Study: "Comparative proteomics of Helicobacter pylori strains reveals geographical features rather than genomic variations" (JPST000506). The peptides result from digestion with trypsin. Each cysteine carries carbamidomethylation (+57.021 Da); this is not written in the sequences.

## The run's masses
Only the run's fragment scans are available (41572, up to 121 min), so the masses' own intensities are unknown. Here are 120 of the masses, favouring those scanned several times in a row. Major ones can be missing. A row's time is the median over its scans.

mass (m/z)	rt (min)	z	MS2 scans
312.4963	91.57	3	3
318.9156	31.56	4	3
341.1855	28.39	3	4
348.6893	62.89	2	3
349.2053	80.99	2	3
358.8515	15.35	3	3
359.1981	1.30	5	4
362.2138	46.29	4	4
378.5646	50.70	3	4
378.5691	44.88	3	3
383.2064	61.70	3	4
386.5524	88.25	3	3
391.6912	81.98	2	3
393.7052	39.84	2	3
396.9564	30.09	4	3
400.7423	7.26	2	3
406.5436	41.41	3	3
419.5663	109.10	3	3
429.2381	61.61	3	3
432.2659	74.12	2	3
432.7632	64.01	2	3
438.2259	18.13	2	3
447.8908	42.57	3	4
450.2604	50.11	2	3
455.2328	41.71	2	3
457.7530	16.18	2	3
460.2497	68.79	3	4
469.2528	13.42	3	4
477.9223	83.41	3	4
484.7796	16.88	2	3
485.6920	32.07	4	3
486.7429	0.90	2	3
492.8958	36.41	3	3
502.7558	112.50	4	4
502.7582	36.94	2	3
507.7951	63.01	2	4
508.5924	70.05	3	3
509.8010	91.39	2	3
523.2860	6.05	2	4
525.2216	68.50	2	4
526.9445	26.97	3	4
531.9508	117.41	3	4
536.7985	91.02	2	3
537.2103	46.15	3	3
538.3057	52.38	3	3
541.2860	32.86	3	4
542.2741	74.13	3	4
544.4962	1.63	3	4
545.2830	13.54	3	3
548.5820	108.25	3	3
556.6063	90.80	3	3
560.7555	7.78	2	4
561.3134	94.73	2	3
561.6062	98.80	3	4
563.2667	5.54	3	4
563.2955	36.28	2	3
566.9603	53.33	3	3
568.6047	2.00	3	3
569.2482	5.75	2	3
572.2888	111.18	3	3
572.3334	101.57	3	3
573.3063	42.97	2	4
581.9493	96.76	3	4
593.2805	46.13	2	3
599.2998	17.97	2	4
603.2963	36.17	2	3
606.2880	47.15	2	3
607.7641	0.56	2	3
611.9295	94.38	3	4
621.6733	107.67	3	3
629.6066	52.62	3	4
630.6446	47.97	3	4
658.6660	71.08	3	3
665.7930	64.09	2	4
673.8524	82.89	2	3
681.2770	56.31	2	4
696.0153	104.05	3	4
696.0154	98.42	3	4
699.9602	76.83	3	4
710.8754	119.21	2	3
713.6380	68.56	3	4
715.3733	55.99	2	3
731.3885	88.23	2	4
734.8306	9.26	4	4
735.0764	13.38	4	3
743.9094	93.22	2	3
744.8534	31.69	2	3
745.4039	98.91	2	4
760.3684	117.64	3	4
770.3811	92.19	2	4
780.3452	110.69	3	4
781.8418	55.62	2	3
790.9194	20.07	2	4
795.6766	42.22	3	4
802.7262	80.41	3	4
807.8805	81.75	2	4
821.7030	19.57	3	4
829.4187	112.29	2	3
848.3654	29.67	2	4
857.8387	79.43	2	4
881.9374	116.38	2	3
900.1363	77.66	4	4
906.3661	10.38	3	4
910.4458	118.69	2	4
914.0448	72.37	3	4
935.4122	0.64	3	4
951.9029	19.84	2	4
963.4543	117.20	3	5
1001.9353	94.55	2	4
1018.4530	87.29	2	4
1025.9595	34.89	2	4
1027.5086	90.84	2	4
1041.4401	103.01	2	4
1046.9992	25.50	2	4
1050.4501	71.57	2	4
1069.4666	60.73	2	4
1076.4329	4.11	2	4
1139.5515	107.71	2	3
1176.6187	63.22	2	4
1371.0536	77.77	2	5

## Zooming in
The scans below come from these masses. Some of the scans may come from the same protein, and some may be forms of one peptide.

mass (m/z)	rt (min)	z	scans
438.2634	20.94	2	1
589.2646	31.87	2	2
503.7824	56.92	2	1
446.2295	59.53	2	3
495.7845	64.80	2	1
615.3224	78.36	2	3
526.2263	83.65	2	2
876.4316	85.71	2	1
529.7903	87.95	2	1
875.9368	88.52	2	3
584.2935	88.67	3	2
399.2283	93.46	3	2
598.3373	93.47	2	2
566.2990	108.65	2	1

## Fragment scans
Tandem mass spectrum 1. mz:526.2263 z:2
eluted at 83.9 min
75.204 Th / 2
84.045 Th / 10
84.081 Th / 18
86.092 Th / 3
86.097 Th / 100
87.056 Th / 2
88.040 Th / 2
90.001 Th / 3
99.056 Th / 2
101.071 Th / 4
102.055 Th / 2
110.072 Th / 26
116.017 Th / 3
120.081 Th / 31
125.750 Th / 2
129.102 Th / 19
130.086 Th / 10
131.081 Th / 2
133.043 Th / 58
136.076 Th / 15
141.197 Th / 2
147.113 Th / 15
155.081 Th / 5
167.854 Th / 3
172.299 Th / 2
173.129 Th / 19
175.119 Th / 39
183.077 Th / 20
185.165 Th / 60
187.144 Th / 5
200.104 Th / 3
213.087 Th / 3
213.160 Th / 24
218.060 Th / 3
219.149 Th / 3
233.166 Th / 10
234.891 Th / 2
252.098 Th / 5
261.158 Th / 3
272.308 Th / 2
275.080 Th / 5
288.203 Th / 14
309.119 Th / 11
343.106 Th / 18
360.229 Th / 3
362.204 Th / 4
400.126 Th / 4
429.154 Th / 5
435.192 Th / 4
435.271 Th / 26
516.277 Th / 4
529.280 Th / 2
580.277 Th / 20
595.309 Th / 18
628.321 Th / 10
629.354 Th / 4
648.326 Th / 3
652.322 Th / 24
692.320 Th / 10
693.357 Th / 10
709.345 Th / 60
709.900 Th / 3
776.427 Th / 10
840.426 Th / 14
Rank 1: (pyro)-QACGGCFIR
Match confidence: 99%
Matched peaks: y1 +R (175.119), y2 +I (288.203), y3 +F (435.271), y5 +GC (652.322), y6 +G (709.345), y7^2 +C (435.192), b2 +(pyro)-QA (183.077), b3 +C (343.106), b4 +G (400.126), y6-NH3 (692.320), a1 (84.045), a2 (155.081), int(CG) (218.060), int(FI-CO) (233.166), int(FI) (261.158), int(CGG) (275.080), immonium L/I (86.097), immonium Q (101.071), immonium F (120.081), immonium C(cam) (133.043)

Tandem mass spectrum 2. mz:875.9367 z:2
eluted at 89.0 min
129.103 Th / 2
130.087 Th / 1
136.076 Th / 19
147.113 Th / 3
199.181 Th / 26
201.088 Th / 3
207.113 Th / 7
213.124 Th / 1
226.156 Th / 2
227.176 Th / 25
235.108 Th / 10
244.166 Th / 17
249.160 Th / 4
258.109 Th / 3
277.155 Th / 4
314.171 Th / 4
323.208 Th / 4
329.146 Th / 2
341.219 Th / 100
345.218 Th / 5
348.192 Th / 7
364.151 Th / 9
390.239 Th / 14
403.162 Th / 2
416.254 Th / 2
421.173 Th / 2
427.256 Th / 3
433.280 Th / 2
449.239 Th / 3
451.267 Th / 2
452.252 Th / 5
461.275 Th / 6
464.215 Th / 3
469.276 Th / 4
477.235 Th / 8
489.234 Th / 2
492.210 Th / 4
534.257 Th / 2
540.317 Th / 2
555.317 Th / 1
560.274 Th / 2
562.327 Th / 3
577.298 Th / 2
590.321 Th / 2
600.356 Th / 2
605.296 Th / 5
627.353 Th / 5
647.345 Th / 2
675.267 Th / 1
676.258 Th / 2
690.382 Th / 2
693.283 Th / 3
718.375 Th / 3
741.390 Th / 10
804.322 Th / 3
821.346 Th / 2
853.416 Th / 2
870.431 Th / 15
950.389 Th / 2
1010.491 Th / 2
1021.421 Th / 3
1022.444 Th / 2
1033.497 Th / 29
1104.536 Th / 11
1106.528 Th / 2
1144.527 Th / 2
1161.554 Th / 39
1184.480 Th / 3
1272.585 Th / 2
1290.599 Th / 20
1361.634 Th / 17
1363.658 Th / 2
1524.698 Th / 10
Rank 1: ILYAEGAYENSAQPPK
Match confidence: 95%
Matched peaks: y1 +K (147.113), y2 +P (244.166), y3 +P (341.219), y4 +Q (469.276), y5 +A (540.317), y6 +S (627.353), y7 +N (741.390), y8 +E (870.431), y9 +Y (1033.497), y10 +A (1104.536), y11 +G (1161.554), y12 +E (1290.599), y13 +A (1361.634), y14 +Y (1524.698), b2 +IL (227.176), b3 +Y (390.239), b4 +A (461.275), b5 +E (590.321), b6 +G (647.345), b7 +A (718.375), b9 +YE (1010.491), y1-H2O (129.103), y1-NH3 (130.087), y2-H2O (226.156), y3-H2O (323.208), y4-H2O (451.267), y4-NH3 (452.252), y11-NH3 (1144.527), y12-H2O (1272.585), a2 (199.181), a4 (433.280), a5 (562.327), a7 (690.382), int(AE) (201.088), int(YA-CO) (207.113), int(YA) (235.108), int(LY-CO) (249.160), int(AEG) (258.109), int(LY) (277.155), int(AEGA) (329.146), int(LYA) (348.192), int(YAE) (364.151), int(YAEG) (421.173), int(LYAE) (477.235), immonium Y (136.076)

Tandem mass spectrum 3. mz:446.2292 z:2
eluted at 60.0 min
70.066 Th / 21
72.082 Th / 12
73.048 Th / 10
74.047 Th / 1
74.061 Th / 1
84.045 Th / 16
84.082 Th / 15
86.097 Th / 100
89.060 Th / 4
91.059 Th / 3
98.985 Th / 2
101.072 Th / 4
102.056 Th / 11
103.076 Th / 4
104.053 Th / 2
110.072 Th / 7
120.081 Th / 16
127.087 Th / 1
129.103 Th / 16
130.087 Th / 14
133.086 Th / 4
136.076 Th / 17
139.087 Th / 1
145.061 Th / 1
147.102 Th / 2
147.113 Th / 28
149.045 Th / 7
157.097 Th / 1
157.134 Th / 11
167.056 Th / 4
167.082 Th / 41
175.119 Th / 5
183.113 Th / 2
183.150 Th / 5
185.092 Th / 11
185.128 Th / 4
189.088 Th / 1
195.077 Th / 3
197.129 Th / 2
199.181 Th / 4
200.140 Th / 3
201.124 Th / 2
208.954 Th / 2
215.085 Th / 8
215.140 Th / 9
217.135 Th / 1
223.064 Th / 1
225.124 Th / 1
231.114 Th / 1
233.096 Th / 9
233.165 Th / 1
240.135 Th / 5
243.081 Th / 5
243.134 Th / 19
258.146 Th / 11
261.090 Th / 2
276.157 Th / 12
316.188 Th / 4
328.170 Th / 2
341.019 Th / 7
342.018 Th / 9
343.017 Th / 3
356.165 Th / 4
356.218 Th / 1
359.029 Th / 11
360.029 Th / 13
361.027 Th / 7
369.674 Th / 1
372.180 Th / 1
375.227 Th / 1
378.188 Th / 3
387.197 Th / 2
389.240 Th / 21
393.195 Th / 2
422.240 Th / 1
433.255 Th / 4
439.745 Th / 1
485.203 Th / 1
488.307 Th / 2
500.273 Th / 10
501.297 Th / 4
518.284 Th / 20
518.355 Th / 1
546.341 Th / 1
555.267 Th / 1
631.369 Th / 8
Rank 1: EMLELEK
Match confidence: 90%
Matched peaks: y1 +K (147.113), y2 +E (276.157), y3 +L (389.240), y4 +E (518.284), y5 +L (631.369), y5^2 (316.188), b2 +EM (261.090), y1-H2O (129.103), y1-NH3 (130.087), y2-H2O (258.146), y4-H2O (500.273), b2-H2O (243.081), b3-H2O (356.165), b4-H2O (485.203), a1 (102.056), a2 (233.096), int(LEL) (356.218), int(ELE) (372.180), immonium E-H2O (84.045), immonium K-NH3 (84.082), immonium L/I (86.097), immonium M (104.053)

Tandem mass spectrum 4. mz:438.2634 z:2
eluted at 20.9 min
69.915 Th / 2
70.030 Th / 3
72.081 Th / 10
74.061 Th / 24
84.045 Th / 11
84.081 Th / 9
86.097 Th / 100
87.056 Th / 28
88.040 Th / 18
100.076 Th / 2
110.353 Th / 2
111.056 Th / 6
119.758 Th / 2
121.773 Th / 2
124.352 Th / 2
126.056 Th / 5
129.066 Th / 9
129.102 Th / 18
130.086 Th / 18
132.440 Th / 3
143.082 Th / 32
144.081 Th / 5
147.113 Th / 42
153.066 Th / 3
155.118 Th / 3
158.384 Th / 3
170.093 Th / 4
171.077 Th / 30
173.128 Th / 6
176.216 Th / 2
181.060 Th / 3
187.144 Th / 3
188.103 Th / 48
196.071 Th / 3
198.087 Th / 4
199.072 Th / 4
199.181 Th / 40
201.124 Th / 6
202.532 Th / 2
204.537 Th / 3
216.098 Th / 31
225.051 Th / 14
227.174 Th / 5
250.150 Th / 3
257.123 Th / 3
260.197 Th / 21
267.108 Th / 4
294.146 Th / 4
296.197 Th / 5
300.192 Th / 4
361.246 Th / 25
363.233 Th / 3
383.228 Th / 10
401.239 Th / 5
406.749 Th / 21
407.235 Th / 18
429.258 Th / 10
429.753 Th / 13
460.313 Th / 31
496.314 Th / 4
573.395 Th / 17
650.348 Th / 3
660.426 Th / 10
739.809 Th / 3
Rank 1: NTSIVTIK
Match confidence: 99%
Matched peaks: y1 +K (147.113), y2 +I (260.197), y3 +T (361.246), y4 +V (460.313), y5 +I (573.395), y6 +S (660.426), b2 +NT (216.098), y1-H2O (129.102), y1-NH3 (130.086), b2-H2O (198.087), b2-NH3 (199.072), a1 (87.056), a2 (188.103), precursor-H2O^2 (429.258), precursor-NH3^2 (429.753), int(SI-CO) (173.128), int(SI) (201.124), int(SIV) (300.192), int(TSIV) (401.239), immonium V (72.081), immonium T (74.061), immonium K-NH3 (84.081), immonium L/I (86.097)

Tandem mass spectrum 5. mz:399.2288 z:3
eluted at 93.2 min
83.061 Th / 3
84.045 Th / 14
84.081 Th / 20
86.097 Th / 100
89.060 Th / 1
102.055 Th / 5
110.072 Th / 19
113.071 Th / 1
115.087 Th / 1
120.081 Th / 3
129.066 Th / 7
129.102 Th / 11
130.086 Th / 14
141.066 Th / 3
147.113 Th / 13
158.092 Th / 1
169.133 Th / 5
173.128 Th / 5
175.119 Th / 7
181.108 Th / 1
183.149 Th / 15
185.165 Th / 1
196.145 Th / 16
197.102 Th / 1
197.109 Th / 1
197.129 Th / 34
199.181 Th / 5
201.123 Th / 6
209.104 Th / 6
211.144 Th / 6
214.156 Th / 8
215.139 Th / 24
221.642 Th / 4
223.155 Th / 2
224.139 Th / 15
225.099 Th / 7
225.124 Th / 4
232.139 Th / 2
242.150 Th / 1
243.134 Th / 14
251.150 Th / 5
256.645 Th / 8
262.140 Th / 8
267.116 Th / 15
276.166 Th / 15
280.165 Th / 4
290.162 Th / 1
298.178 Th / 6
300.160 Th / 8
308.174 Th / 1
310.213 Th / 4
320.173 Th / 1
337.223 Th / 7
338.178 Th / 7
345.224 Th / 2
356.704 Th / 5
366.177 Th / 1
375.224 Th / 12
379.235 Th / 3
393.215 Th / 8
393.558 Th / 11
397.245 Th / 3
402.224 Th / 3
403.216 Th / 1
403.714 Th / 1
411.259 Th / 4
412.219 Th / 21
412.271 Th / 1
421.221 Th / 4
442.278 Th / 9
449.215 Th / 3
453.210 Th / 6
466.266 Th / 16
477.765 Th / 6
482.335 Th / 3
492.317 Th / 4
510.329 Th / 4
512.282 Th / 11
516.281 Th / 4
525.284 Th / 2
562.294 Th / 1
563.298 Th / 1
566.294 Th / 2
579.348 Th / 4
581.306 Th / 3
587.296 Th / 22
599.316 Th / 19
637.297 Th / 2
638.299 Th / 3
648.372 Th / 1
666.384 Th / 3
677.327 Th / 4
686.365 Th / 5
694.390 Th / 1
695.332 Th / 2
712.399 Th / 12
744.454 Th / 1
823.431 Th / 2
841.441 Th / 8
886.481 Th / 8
Rank 1: QLIEISHLDK
Match confidence: 99%
Matched peaks: y1 +K (147.113), y2 +D (262.140), y3 +L (375.224), y4 +H (512.282), y4^2 (256.645), y5 +S (599.316), y5^2 (300.160), y6 +I (712.399), y6^2 (356.704), y7 +E (841.441), y7^2 (421.221), y8^2 +I (477.765), b2 +QL (242.150), b9^2 (525.284), y1-H2O (129.102), y1-NH3 (130.086), y5-H2O (581.306), y6-H2O (694.390), y7-H2O (823.431), y7-H2O^2 (412.219), b2-H2O (224.139), b2-NH3 (225.124), b3-H2O (337.223), b4-H2O (466.266), b5-H2O (579.348), b6-H2O (666.384), b7-H2O^2 (402.224), b9-H2O^2 (516.281), a2 (214.156), int(IS-CO) (173.128), int(SH-CO) (197.102), int(IS) (201.123), int(IE-CO) (215.139), int(HL-CO) (223.155), int(SH) (225.099), int(IE) (243.134), int(HL) (251.150), int(HLD) (366.177), int(SHLD) (453.210), immonium E-H2O (84.045), immonium K-NH3 (84.081), immonium L/I (86.097), immonium E (102.055), immonium H (110.072)

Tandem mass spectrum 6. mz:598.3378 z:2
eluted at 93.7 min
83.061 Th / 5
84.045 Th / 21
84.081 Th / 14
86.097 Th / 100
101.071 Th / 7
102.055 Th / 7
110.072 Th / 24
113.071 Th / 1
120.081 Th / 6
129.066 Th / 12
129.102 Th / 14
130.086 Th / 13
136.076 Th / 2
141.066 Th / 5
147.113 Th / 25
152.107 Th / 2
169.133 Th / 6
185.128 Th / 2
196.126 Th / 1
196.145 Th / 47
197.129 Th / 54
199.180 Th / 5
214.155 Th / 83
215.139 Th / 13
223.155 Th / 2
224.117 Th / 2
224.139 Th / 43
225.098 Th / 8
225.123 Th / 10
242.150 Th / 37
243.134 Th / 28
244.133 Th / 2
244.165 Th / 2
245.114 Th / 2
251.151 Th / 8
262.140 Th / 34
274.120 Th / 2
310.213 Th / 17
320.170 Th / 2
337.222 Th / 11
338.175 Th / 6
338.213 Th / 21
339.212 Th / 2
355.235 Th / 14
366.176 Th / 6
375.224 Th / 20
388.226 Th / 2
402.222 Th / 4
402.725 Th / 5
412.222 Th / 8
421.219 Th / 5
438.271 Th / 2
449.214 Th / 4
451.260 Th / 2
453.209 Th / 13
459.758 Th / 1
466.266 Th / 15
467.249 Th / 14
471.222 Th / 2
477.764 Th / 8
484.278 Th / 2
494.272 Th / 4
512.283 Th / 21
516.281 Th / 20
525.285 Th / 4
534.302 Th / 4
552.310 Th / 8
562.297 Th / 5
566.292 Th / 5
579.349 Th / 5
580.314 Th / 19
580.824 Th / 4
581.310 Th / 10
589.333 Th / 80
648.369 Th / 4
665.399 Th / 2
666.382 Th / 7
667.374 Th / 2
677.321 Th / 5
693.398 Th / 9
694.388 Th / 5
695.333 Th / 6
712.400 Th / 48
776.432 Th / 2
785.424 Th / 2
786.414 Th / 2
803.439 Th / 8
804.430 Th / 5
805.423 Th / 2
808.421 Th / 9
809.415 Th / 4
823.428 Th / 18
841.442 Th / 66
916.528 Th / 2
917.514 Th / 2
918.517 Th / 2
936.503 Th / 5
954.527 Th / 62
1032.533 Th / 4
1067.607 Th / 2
The same neutral mass as scan 5, in a different charge state. Recurring here: that scan's b9^2, y1, y2, y3, y4, y6, y7 and y8^2.
Rank 1: QLIEISHLDK
Match confidence: 99%
Matched peaks: y1 +K (147.113), y2 +D (262.140), y3 +L (375.224), y4 +H (512.283), y6 +IS (712.400), y7 +E (841.442), y8 +I (954.527), y8^2 (477.764), y9 +L (1067.607), b2 +QL (242.150), b3 +I (355.235), b4 +E (484.278), b9^2 (525.285), y1-H2O (129.102), y1-NH3 (130.086), y2-H2O (244.133), y2-NH3 (245.114), y4-H2O (494.272), y5-H2O (581.310), y6-H2O (694.388), y7-H2O (823.428), y7-H2O^2 (412.222), b2-H2O (224.139), b2-NH3 (225.123), b3-H2O (337.222), b4-H2O (466.266), b4-NH3 (467.249), b5-H2O (579.349), b6-H2O (666.382), b7-H2O (803.439), b7-NH3 (804.430), b7-H2O^2 (402.222), b8-H2O (916.528), b8-NH3 (917.514), b9-NH3 (1032.533), b9-H2O^2 (516.281), a1 (101.071), a2 (214.155), precursor-H2O^2 (589.333), int(IE-CO) (215.139), int(HL-CO) (223.155), int(SH) (225.098), int(IE) (243.134), int(HL) (251.151), int(HLD) (366.176), int(SHLD) (453.209), immonium E-H2O (84.045), immonium K-NH3 (84.081), immonium L/I (86.097), immonium E (102.055), immonium H (110.072)

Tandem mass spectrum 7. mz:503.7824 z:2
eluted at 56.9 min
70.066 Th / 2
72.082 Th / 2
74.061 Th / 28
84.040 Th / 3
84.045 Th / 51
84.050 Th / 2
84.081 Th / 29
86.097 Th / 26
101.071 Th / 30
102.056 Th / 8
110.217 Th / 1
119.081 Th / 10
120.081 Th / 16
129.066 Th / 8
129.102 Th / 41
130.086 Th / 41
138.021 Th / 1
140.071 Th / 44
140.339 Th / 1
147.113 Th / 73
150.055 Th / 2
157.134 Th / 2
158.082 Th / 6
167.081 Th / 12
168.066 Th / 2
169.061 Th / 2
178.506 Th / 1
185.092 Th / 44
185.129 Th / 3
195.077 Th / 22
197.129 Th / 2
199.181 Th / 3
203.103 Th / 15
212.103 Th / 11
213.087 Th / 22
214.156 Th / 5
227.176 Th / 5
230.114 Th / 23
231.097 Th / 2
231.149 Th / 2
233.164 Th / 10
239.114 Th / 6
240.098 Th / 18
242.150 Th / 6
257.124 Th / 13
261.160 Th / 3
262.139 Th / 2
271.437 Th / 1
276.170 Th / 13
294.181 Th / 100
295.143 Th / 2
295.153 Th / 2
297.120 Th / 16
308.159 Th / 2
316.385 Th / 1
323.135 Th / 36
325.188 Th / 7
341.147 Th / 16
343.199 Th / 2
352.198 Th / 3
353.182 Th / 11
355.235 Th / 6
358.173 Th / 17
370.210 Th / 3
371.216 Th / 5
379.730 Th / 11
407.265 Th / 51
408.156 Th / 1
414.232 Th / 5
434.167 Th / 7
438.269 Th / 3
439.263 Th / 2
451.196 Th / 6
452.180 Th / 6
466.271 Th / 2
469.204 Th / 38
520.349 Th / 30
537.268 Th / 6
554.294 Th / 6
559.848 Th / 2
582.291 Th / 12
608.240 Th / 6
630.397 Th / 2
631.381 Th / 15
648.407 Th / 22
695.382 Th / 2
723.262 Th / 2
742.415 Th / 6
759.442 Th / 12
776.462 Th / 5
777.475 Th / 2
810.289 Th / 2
Rank 1: ETQQIIFK
Match confidence: 99%
Matched peaks: y1 +K (147.113), y2 +F (294.181), y3 +I (407.265), y4 +I (520.349), y5 +Q (648.407), y6 +Q (776.462), y7^2 +T (439.263), b2 +ET (231.097), y1-H2O (129.102), y1-NH3 (130.086), y2-H2O (276.170), y5-NH3 (631.381), y6-NH3 (759.442), b2-H2O (213.087), b3-H2O (341.147), b4-H2O (469.204), b5-H2O (582.291), a1 (102.056), a2 (203.103), int(II-CO) (199.181), int(TQ-H2O) (212.103), int(QI-CO) (214.156), int(II) (227.176), int(TQ) (230.114), int(IF-CO) (233.164), int(QI) (242.150), int(QQ) (257.124), int(IF) (261.160), int(QII) (355.235), int(TQQ) (358.173), int(QQI) (370.210), immonium T (74.061), immonium E-H2O (84.045), immonium K-NH3 (84.081), immonium L/I (86.097), immonium Q (101.071), immonium F (120.081)

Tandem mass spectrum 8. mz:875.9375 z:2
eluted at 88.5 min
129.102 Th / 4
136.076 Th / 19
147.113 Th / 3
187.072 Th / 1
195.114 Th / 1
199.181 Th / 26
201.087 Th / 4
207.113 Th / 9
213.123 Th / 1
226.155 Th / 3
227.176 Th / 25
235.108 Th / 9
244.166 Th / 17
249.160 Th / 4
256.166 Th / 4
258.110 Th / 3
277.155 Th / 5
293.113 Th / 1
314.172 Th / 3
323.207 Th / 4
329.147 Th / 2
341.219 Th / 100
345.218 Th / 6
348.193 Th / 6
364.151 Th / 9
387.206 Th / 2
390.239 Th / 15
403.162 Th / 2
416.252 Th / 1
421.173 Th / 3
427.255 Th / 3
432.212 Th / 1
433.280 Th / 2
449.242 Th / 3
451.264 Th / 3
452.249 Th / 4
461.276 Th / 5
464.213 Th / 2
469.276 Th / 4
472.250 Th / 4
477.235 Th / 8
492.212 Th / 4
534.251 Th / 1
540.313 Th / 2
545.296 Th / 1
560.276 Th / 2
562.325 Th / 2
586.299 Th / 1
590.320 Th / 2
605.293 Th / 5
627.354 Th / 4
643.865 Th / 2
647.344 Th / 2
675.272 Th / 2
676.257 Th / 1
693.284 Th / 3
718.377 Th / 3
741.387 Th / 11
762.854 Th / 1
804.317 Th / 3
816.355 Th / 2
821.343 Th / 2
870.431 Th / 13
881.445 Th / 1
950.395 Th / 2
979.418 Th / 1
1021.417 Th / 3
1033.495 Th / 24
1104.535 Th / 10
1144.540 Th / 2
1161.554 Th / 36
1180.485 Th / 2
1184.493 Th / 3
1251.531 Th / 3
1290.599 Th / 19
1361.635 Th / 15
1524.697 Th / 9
The same precursor as scan 2. The peaks in common include that scan's y7, y8, y9, y10, y11, y12, y13 and y14.
Rank 1: ILYAEGAYENSAQPPK
Match confidence: 85%
Other contenders: ILYAEGAYESNAQPPK (15%)
More than one peptide fits the precursor and some of the fragments.
Matched peaks for the first candidate: y1 +K (147.113), y2 +P (244.166), y3 +P (341.219), y4 +Q (469.276), y5 +A (540.313), y7 +NS (741.387), y8 +E (870.431), y9 +Y (1033.495), y10 +A (1104.535), y11 +G (1161.554), y12 +E (1290.599), y13 +A (1361.635), y14 +Y (1524.697), y14^2 (762.854), b2 +IL (227.176), b3 +Y (390.239), b4 +A (461.276), b5 +E (590.320), b6 +G (647.344), b7 +A (718.377), b8 +Y (881.445), y1-H2O (129.102), y2-H2O (226.155), y3-H2O (323.207), y4-H2O (451.264), y4-NH3 (452.249), a2 (199.181), a4 (433.280), a5 (562.325), int(EG) (187.072), int(PP) (195.114), int(AE) (201.087), int(YA-CO) (207.113), int(YA) (235.108), int(LY-CO) (249.160), int(AEG) (258.110), int(LY) (277.155), int(YE) (293.113), int(AEGA) (329.147), int(LYA) (348.193), int(YAE) (364.151), int(YAEG) (421.173), int(LYAE) (477.235), immonium Y (136.076)

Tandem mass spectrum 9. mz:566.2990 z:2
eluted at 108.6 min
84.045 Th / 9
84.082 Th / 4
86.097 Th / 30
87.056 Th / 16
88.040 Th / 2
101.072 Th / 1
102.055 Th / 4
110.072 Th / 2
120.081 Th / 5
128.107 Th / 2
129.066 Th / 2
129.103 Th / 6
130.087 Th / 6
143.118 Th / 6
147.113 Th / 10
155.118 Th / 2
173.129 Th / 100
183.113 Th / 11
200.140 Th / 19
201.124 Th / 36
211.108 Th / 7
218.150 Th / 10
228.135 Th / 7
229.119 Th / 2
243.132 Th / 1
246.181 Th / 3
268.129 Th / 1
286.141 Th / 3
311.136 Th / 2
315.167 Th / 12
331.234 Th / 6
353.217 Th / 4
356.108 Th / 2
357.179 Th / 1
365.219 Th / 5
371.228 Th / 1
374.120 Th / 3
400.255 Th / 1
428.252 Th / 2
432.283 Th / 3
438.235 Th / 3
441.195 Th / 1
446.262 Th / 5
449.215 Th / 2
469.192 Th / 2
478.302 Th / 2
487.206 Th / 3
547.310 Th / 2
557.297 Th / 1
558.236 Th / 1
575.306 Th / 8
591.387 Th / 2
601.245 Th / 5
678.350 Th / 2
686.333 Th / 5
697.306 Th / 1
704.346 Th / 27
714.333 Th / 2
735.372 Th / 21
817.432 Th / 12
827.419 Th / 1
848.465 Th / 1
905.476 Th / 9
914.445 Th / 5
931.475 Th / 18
Rank 1: SLNIEEDIAK
Match confidence: 99%
Matched peaks: y1 +K (147.113), y2 +A (218.150), y3 +I (331.234), y4 +D (446.262), y5 +E (575.306), y6 +E (704.346), y7 +I (817.432), y8 +N (931.475), b2 +SL (201.124), b3 +N (315.167), b4 +I (428.252), b5 +E (557.297), b6 +E (686.333), b8 +DI (914.445), y1-H2O (129.103), y1-NH3 (130.087), y2-H2O (200.140), b2-H2O (183.113), a2 (173.129), a4 (400.255), int(LN) (228.135), int(DI) (229.119), int(IE) (243.132), int(EED-H2O) (356.108), int(NIE) (357.179), int(EED) (374.120), int(IEED) (487.206), immonium E-H2O (84.045), immonium K-NH3 (84.082), immonium L/I (86.097), immonium N (87.056), immonium D (88.040), immonium E (102.055)

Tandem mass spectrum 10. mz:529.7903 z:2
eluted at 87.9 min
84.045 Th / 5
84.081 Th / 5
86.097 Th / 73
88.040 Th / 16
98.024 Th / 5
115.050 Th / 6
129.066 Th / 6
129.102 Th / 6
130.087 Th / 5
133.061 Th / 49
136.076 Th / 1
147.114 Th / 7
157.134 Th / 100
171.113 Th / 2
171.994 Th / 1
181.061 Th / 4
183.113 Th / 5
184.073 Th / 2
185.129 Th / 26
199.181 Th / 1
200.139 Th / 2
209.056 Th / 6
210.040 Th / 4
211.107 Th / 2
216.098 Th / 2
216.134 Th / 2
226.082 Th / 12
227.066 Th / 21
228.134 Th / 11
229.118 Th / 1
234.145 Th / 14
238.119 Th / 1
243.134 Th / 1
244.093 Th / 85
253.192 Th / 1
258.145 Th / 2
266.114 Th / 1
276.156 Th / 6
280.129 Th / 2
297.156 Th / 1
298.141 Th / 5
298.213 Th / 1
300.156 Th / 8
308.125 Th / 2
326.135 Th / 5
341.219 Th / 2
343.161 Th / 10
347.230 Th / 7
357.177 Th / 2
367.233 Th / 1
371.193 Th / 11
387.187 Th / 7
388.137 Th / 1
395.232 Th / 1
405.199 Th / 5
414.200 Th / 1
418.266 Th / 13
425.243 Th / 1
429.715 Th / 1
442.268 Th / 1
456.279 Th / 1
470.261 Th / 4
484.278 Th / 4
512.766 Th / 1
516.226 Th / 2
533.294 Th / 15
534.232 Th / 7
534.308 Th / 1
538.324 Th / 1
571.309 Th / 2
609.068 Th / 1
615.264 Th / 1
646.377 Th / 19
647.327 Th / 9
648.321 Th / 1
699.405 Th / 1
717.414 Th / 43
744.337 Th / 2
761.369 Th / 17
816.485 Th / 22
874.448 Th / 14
Rank 1: AILNLEEEK
Match confidence: 99%
Matched peaks: y1 +K (147.114), y2 +E (276.156), y3 +E (405.199), y5 +LE (647.327), y6 +N (761.369), y7 +L (874.448), b2 +AI (185.129), b3 +L (298.213), y1-H2O (129.102), y1-NH3 (130.087), y2-H2O (258.145), y3-H2O (387.187), y4-H2O (516.226), y6-NH3 (744.337), b4-NH3 (395.232), a2 (157.134), int(ILN) (341.219), int(NLE) (357.177), int(EEE) (388.137), int(LNLE) (470.261), immonium E-H2O (84.045), immonium K-NH3 (84.081), immonium L/I (86.097)
Another precursor seems to contribute: DQVALDALSK, 2+, precursor 530.29. Ions: y2 (234.145), b2 (244.093), b3 (343.161), y3 (347.230), b4 (414.200), y4 (418.266), y5 (533.294), y6 (646.377), y7 (717.414), y8 (816.485)

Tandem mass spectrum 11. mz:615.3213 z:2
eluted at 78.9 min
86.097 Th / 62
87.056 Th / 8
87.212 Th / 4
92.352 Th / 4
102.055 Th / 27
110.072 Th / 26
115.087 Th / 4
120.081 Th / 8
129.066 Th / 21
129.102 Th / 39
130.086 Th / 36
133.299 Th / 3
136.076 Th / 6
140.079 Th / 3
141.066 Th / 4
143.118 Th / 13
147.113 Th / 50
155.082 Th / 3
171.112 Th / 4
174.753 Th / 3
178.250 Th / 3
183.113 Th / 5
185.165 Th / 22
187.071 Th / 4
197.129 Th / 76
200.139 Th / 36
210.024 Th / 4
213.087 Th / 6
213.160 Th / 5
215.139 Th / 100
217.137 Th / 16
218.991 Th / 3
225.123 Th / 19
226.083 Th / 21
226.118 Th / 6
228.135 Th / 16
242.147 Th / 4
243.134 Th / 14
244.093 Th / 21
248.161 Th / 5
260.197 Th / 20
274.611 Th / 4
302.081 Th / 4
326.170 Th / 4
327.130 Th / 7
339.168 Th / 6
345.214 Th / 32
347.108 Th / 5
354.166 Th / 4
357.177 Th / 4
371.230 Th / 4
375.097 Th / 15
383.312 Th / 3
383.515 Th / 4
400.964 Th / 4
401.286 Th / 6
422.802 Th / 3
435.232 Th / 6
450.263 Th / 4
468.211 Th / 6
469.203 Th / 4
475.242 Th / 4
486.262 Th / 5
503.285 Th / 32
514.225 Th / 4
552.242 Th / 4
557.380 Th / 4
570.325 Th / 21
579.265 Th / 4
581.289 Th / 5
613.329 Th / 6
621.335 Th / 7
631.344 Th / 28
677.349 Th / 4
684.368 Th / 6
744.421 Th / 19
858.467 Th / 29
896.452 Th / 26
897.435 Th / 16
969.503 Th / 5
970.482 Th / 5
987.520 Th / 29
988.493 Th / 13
Rank 1: EIENLQNEIK
Match confidence: 99%
Matched peaks: y1 +K (147.113), y2 +I (260.197), y4 +NE (503.285), y5 +Q (631.344), y6 +L (744.421), y7 +N (858.467), y8 +E (987.520), b2 +EI (243.134), y1-H2O (129.102), y1-NH3 (130.086), y3-H2O (371.230), y4-NH3 (486.262), y5-H2O (613.329), y8-H2O (969.503), y8-NH3 (970.482), b2-H2O (225.123), b3-H2O (354.166), b4-H2O (468.211), b5-H2O (581.289), a1 (102.055), a2 (215.139), int(NL-CO) (200.139), int(EN-H2O) (226.083), int(NL) (228.135), int(LQ) (242.147), int(EN) (244.093), int(IEN-H2O) (339.168), int(IEN) (357.177), immonium L/I (86.097), immonium N (87.056)

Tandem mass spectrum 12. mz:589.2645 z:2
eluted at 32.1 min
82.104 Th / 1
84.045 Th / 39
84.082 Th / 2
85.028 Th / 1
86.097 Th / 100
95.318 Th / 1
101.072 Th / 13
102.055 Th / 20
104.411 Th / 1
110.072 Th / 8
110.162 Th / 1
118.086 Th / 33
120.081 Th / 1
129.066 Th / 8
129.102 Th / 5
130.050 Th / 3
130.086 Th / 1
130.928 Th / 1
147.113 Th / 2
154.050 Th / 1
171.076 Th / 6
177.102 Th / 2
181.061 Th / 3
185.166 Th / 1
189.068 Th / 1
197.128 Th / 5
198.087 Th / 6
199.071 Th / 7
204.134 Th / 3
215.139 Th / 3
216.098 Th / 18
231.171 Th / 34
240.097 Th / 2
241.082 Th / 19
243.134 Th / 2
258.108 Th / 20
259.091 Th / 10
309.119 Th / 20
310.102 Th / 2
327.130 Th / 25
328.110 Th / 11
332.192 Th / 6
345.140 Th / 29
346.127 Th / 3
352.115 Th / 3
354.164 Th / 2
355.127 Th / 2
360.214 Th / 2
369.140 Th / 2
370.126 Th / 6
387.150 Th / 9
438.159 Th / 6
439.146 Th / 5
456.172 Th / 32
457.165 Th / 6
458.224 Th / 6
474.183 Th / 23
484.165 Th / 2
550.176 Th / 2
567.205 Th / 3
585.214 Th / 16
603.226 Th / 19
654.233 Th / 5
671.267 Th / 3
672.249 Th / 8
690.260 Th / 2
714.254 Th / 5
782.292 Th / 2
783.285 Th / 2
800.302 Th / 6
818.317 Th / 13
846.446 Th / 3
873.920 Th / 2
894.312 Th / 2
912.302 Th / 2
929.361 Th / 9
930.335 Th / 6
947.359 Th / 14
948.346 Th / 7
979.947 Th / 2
Rank 1: ESQEESQELV
Match confidence: 99%
Matched peaks: y1 +V (118.086), y2 +L (231.171), y3 +E (360.214), b3 +ESQ (345.140), b4 +E (474.183), b5 +E (603.226), b6 +S (690.260), b7 +Q (818.317), b8 +E (947.359), b2-H2O (199.071), b3-H2O (327.130), b3-NH3 (328.110), b4-H2O (456.172), b5-H2O (585.214), b6-H2O (672.249), b7-H2O (800.302), b8-NH3 (930.335), a1 (102.055), int(SQ-H2O) (198.087), int(EL-CO) (215.139), int(SQ) (216.098), int(QE-H2O) (240.097), int(EE-H2O) (241.082), int(EL) (243.134), int(QE) (258.108), int(EE) (259.091), int(EES) (346.127), int(QEE-H2O) (369.140), int(QEE) (387.150), int(SQEL) (458.224), immonium E-H2O (84.045), immonium L/I (86.097), immonium Q (101.072)

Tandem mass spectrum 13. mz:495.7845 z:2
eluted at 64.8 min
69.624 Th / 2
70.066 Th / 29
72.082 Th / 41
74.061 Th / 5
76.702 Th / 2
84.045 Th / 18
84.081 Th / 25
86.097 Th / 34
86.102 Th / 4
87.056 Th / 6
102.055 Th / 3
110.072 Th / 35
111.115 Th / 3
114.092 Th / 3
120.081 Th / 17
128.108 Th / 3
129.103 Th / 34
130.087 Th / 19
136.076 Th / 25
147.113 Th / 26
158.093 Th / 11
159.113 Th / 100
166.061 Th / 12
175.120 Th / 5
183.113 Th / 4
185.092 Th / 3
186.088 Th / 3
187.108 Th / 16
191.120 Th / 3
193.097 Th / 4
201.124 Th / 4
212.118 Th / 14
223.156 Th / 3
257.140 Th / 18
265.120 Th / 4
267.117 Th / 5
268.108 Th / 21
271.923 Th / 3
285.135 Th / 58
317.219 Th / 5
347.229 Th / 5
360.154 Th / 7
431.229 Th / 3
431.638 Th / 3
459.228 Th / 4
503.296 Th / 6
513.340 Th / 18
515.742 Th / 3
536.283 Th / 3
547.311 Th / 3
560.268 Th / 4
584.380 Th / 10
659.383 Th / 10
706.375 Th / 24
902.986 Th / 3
Rank 1: unknown

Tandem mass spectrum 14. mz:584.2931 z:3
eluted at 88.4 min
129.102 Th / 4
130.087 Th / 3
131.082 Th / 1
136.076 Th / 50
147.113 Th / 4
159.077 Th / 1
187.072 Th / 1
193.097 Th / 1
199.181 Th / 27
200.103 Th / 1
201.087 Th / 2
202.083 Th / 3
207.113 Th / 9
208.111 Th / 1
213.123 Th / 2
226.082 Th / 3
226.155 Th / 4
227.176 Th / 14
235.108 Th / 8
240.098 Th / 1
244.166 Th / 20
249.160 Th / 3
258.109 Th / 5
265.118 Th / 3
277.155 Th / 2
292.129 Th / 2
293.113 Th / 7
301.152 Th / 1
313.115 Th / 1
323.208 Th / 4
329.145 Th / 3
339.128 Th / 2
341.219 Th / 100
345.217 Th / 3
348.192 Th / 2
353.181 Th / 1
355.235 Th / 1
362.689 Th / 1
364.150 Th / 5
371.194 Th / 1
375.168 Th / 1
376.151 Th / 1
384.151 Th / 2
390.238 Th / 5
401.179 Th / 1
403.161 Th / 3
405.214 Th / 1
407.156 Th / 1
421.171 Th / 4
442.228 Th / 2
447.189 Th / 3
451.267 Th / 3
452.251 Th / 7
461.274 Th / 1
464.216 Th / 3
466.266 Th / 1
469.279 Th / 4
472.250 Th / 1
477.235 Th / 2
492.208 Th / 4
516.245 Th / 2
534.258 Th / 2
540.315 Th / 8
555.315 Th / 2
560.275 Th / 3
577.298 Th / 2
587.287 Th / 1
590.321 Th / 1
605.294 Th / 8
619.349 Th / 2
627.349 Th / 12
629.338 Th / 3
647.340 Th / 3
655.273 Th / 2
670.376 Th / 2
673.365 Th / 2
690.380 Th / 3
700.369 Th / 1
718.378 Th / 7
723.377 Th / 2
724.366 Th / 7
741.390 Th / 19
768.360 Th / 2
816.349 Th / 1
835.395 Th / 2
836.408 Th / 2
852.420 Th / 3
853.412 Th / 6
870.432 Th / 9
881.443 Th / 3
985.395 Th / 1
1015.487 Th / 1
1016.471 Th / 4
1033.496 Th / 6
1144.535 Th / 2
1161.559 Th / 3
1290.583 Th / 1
The same neutral mass as scan 2, in a different charge state. Recurring here: that scan's y3, y4, y5, y6, y7, y8, y9 and y11.
Rank 1: ILYAEGAYENSAQPPK
Match confidence: 98%
Matched peaks: y1 +K (147.113), y2 +P (244.166), y3 +P (341.219), y4 +Q (469.279), y5 +A (540.315), y6 +S (627.349), y7 +N (741.390), y7^2 (371.194), y8 +E (870.432), y9 +Y (1033.496), y11 +GA (1161.559), b2 +IL (227.176), b3 +Y (390.238), b4 +A (461.274), b5 +E (590.321), b6 +G (647.340), b7 +A (718.378), b8 +Y (881.443), y1-H2O (129.102), y1-NH3 (130.087), y2-H2O (226.155), y3-H2O (323.208), y4-H2O (451.267), y4-NH3 (452.251), y7-H2O (723.377), y7-NH3 (724.366), y7-NH3^2 (362.689), y8-H2O (852.420), y8-NH3 (853.412), y9-H2O (1015.487), y9-NH3 (1016.471), y11-NH3 (1144.535), b7-H2O (700.369), a2 (199.181), a6 (619.349), a7 (690.380), int(SA-CO) (131.082), int(SA) (159.077), int(EG) (187.072), int(AQ) (200.103), int(AE) (201.087), int(NS) (202.083), int(YA-CO) (207.113), int(YA) (235.108), int(AEG-H2O) (240.098), int(LY-CO) (249.160), int(AEG) (258.109), int(YE-CO) (265.118), int(LY) (277.155), int(GAY) (292.129), int(YE) (293.113), int(AEGA) (329.145), int(LYA) (348.192), int(YAE) (364.150), int(NSAQ) (401.179), int(YEN) (407.156), int(YAEG) (421.171), int(LYAE) (477.235), immonium Y (136.076)

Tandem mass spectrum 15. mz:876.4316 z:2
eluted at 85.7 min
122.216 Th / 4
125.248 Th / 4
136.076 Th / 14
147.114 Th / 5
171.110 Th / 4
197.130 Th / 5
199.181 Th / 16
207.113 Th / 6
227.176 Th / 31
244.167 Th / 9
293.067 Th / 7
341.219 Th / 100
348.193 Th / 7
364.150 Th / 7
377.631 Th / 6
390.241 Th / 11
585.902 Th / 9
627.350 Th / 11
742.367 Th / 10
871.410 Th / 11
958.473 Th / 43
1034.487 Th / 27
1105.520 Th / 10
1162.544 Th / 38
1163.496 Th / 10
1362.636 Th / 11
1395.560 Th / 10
Compared with scan 8, this peptide measures about 0.99 Da heavier. Shared peaks include scan 8's b2, b3, y1, y2 and y3. Shifted by that mass: that scan's y7 to 742.367, y8 to 871.410, y9 to 1034.487, y10 to 1105.520, y11 to 1162.544.
Rank 1: ILYAEGAYEN(deam)SAQPPK
Match confidence: 95%
Matched peaks: y1 +K (147.114), y2 +P (244.167), y3 +P (341.219), y6 +SAQ (627.350), y7 +N(deam) (742.367), y8 +E (871.410), y9 +Y (1034.487), y10 +A (1105.520), y11 +G (1162.544), y13 +AE (1362.636), b2 +IL (227.176), b3 +Y (390.241), a2 (199.181), int(LYA) (348.193), int(YAE) (364.150), immonium Y (136.076)

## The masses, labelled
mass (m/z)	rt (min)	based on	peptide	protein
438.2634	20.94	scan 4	NTSIVTIK	C4-type zinc ribbon domain-containing protein (A0A518YEG3)
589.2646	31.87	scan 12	ESQEESQELV	a variant or close relative of C4-type zinc ribbon domain-containing protein (A0A518YEG3)
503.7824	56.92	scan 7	ETQQIIFK	C4-type zinc ribbon domain-containing protein (A0A518YEG3)
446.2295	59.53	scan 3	EMLELEK	C4-type zinc ribbon domain-containing protein (A0A518YEG3)
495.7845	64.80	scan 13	unknown	-
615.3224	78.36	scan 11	EIENLQNEIK	C4-type zinc ribbon domain-containing protein (A0A518YEG3)
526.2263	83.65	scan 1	(pyro)-QACGGCFIR	C4-type zinc ribbon domain-containing protein (A0A518YEG3)
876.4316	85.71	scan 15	ILYAEGAYEN(deam)SAQPPK	C4-type zinc ribbon domain-containing protein (A0A518YEG3)
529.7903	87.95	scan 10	AILNLEEEK	C4-type zinc ribbon domain-containing protein (A0A518YEG3)
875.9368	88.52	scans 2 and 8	ILYAEGAYENSAQPPK	C4-type zinc ribbon domain-containing protein (A0A518YEG3)
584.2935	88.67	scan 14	ILYAEGAYENSAQPPK	C4-type zinc ribbon domain-containing protein (A0A518YEG3)
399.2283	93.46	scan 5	QLIEISHLDK	C4-type zinc ribbon domain-containing protein (A0A518YEG3)
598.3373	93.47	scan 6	QLIEISHLDK	C4-type zinc ribbon domain-containing protein (A0A518YEG3)
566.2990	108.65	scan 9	SLNIEEDIAK	C4-type zinc ribbon domain-containing protein (A0A518YEG3)

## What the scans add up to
- Scans 1, 2, 3, 4, 5, 6, 7, 8, 9, 10, 11, 12, 14 and 15: 10 peptides of C4-type zinc ribbon domain-containing protein (CV728_02485, A0A518YEG3) or of its close relatives.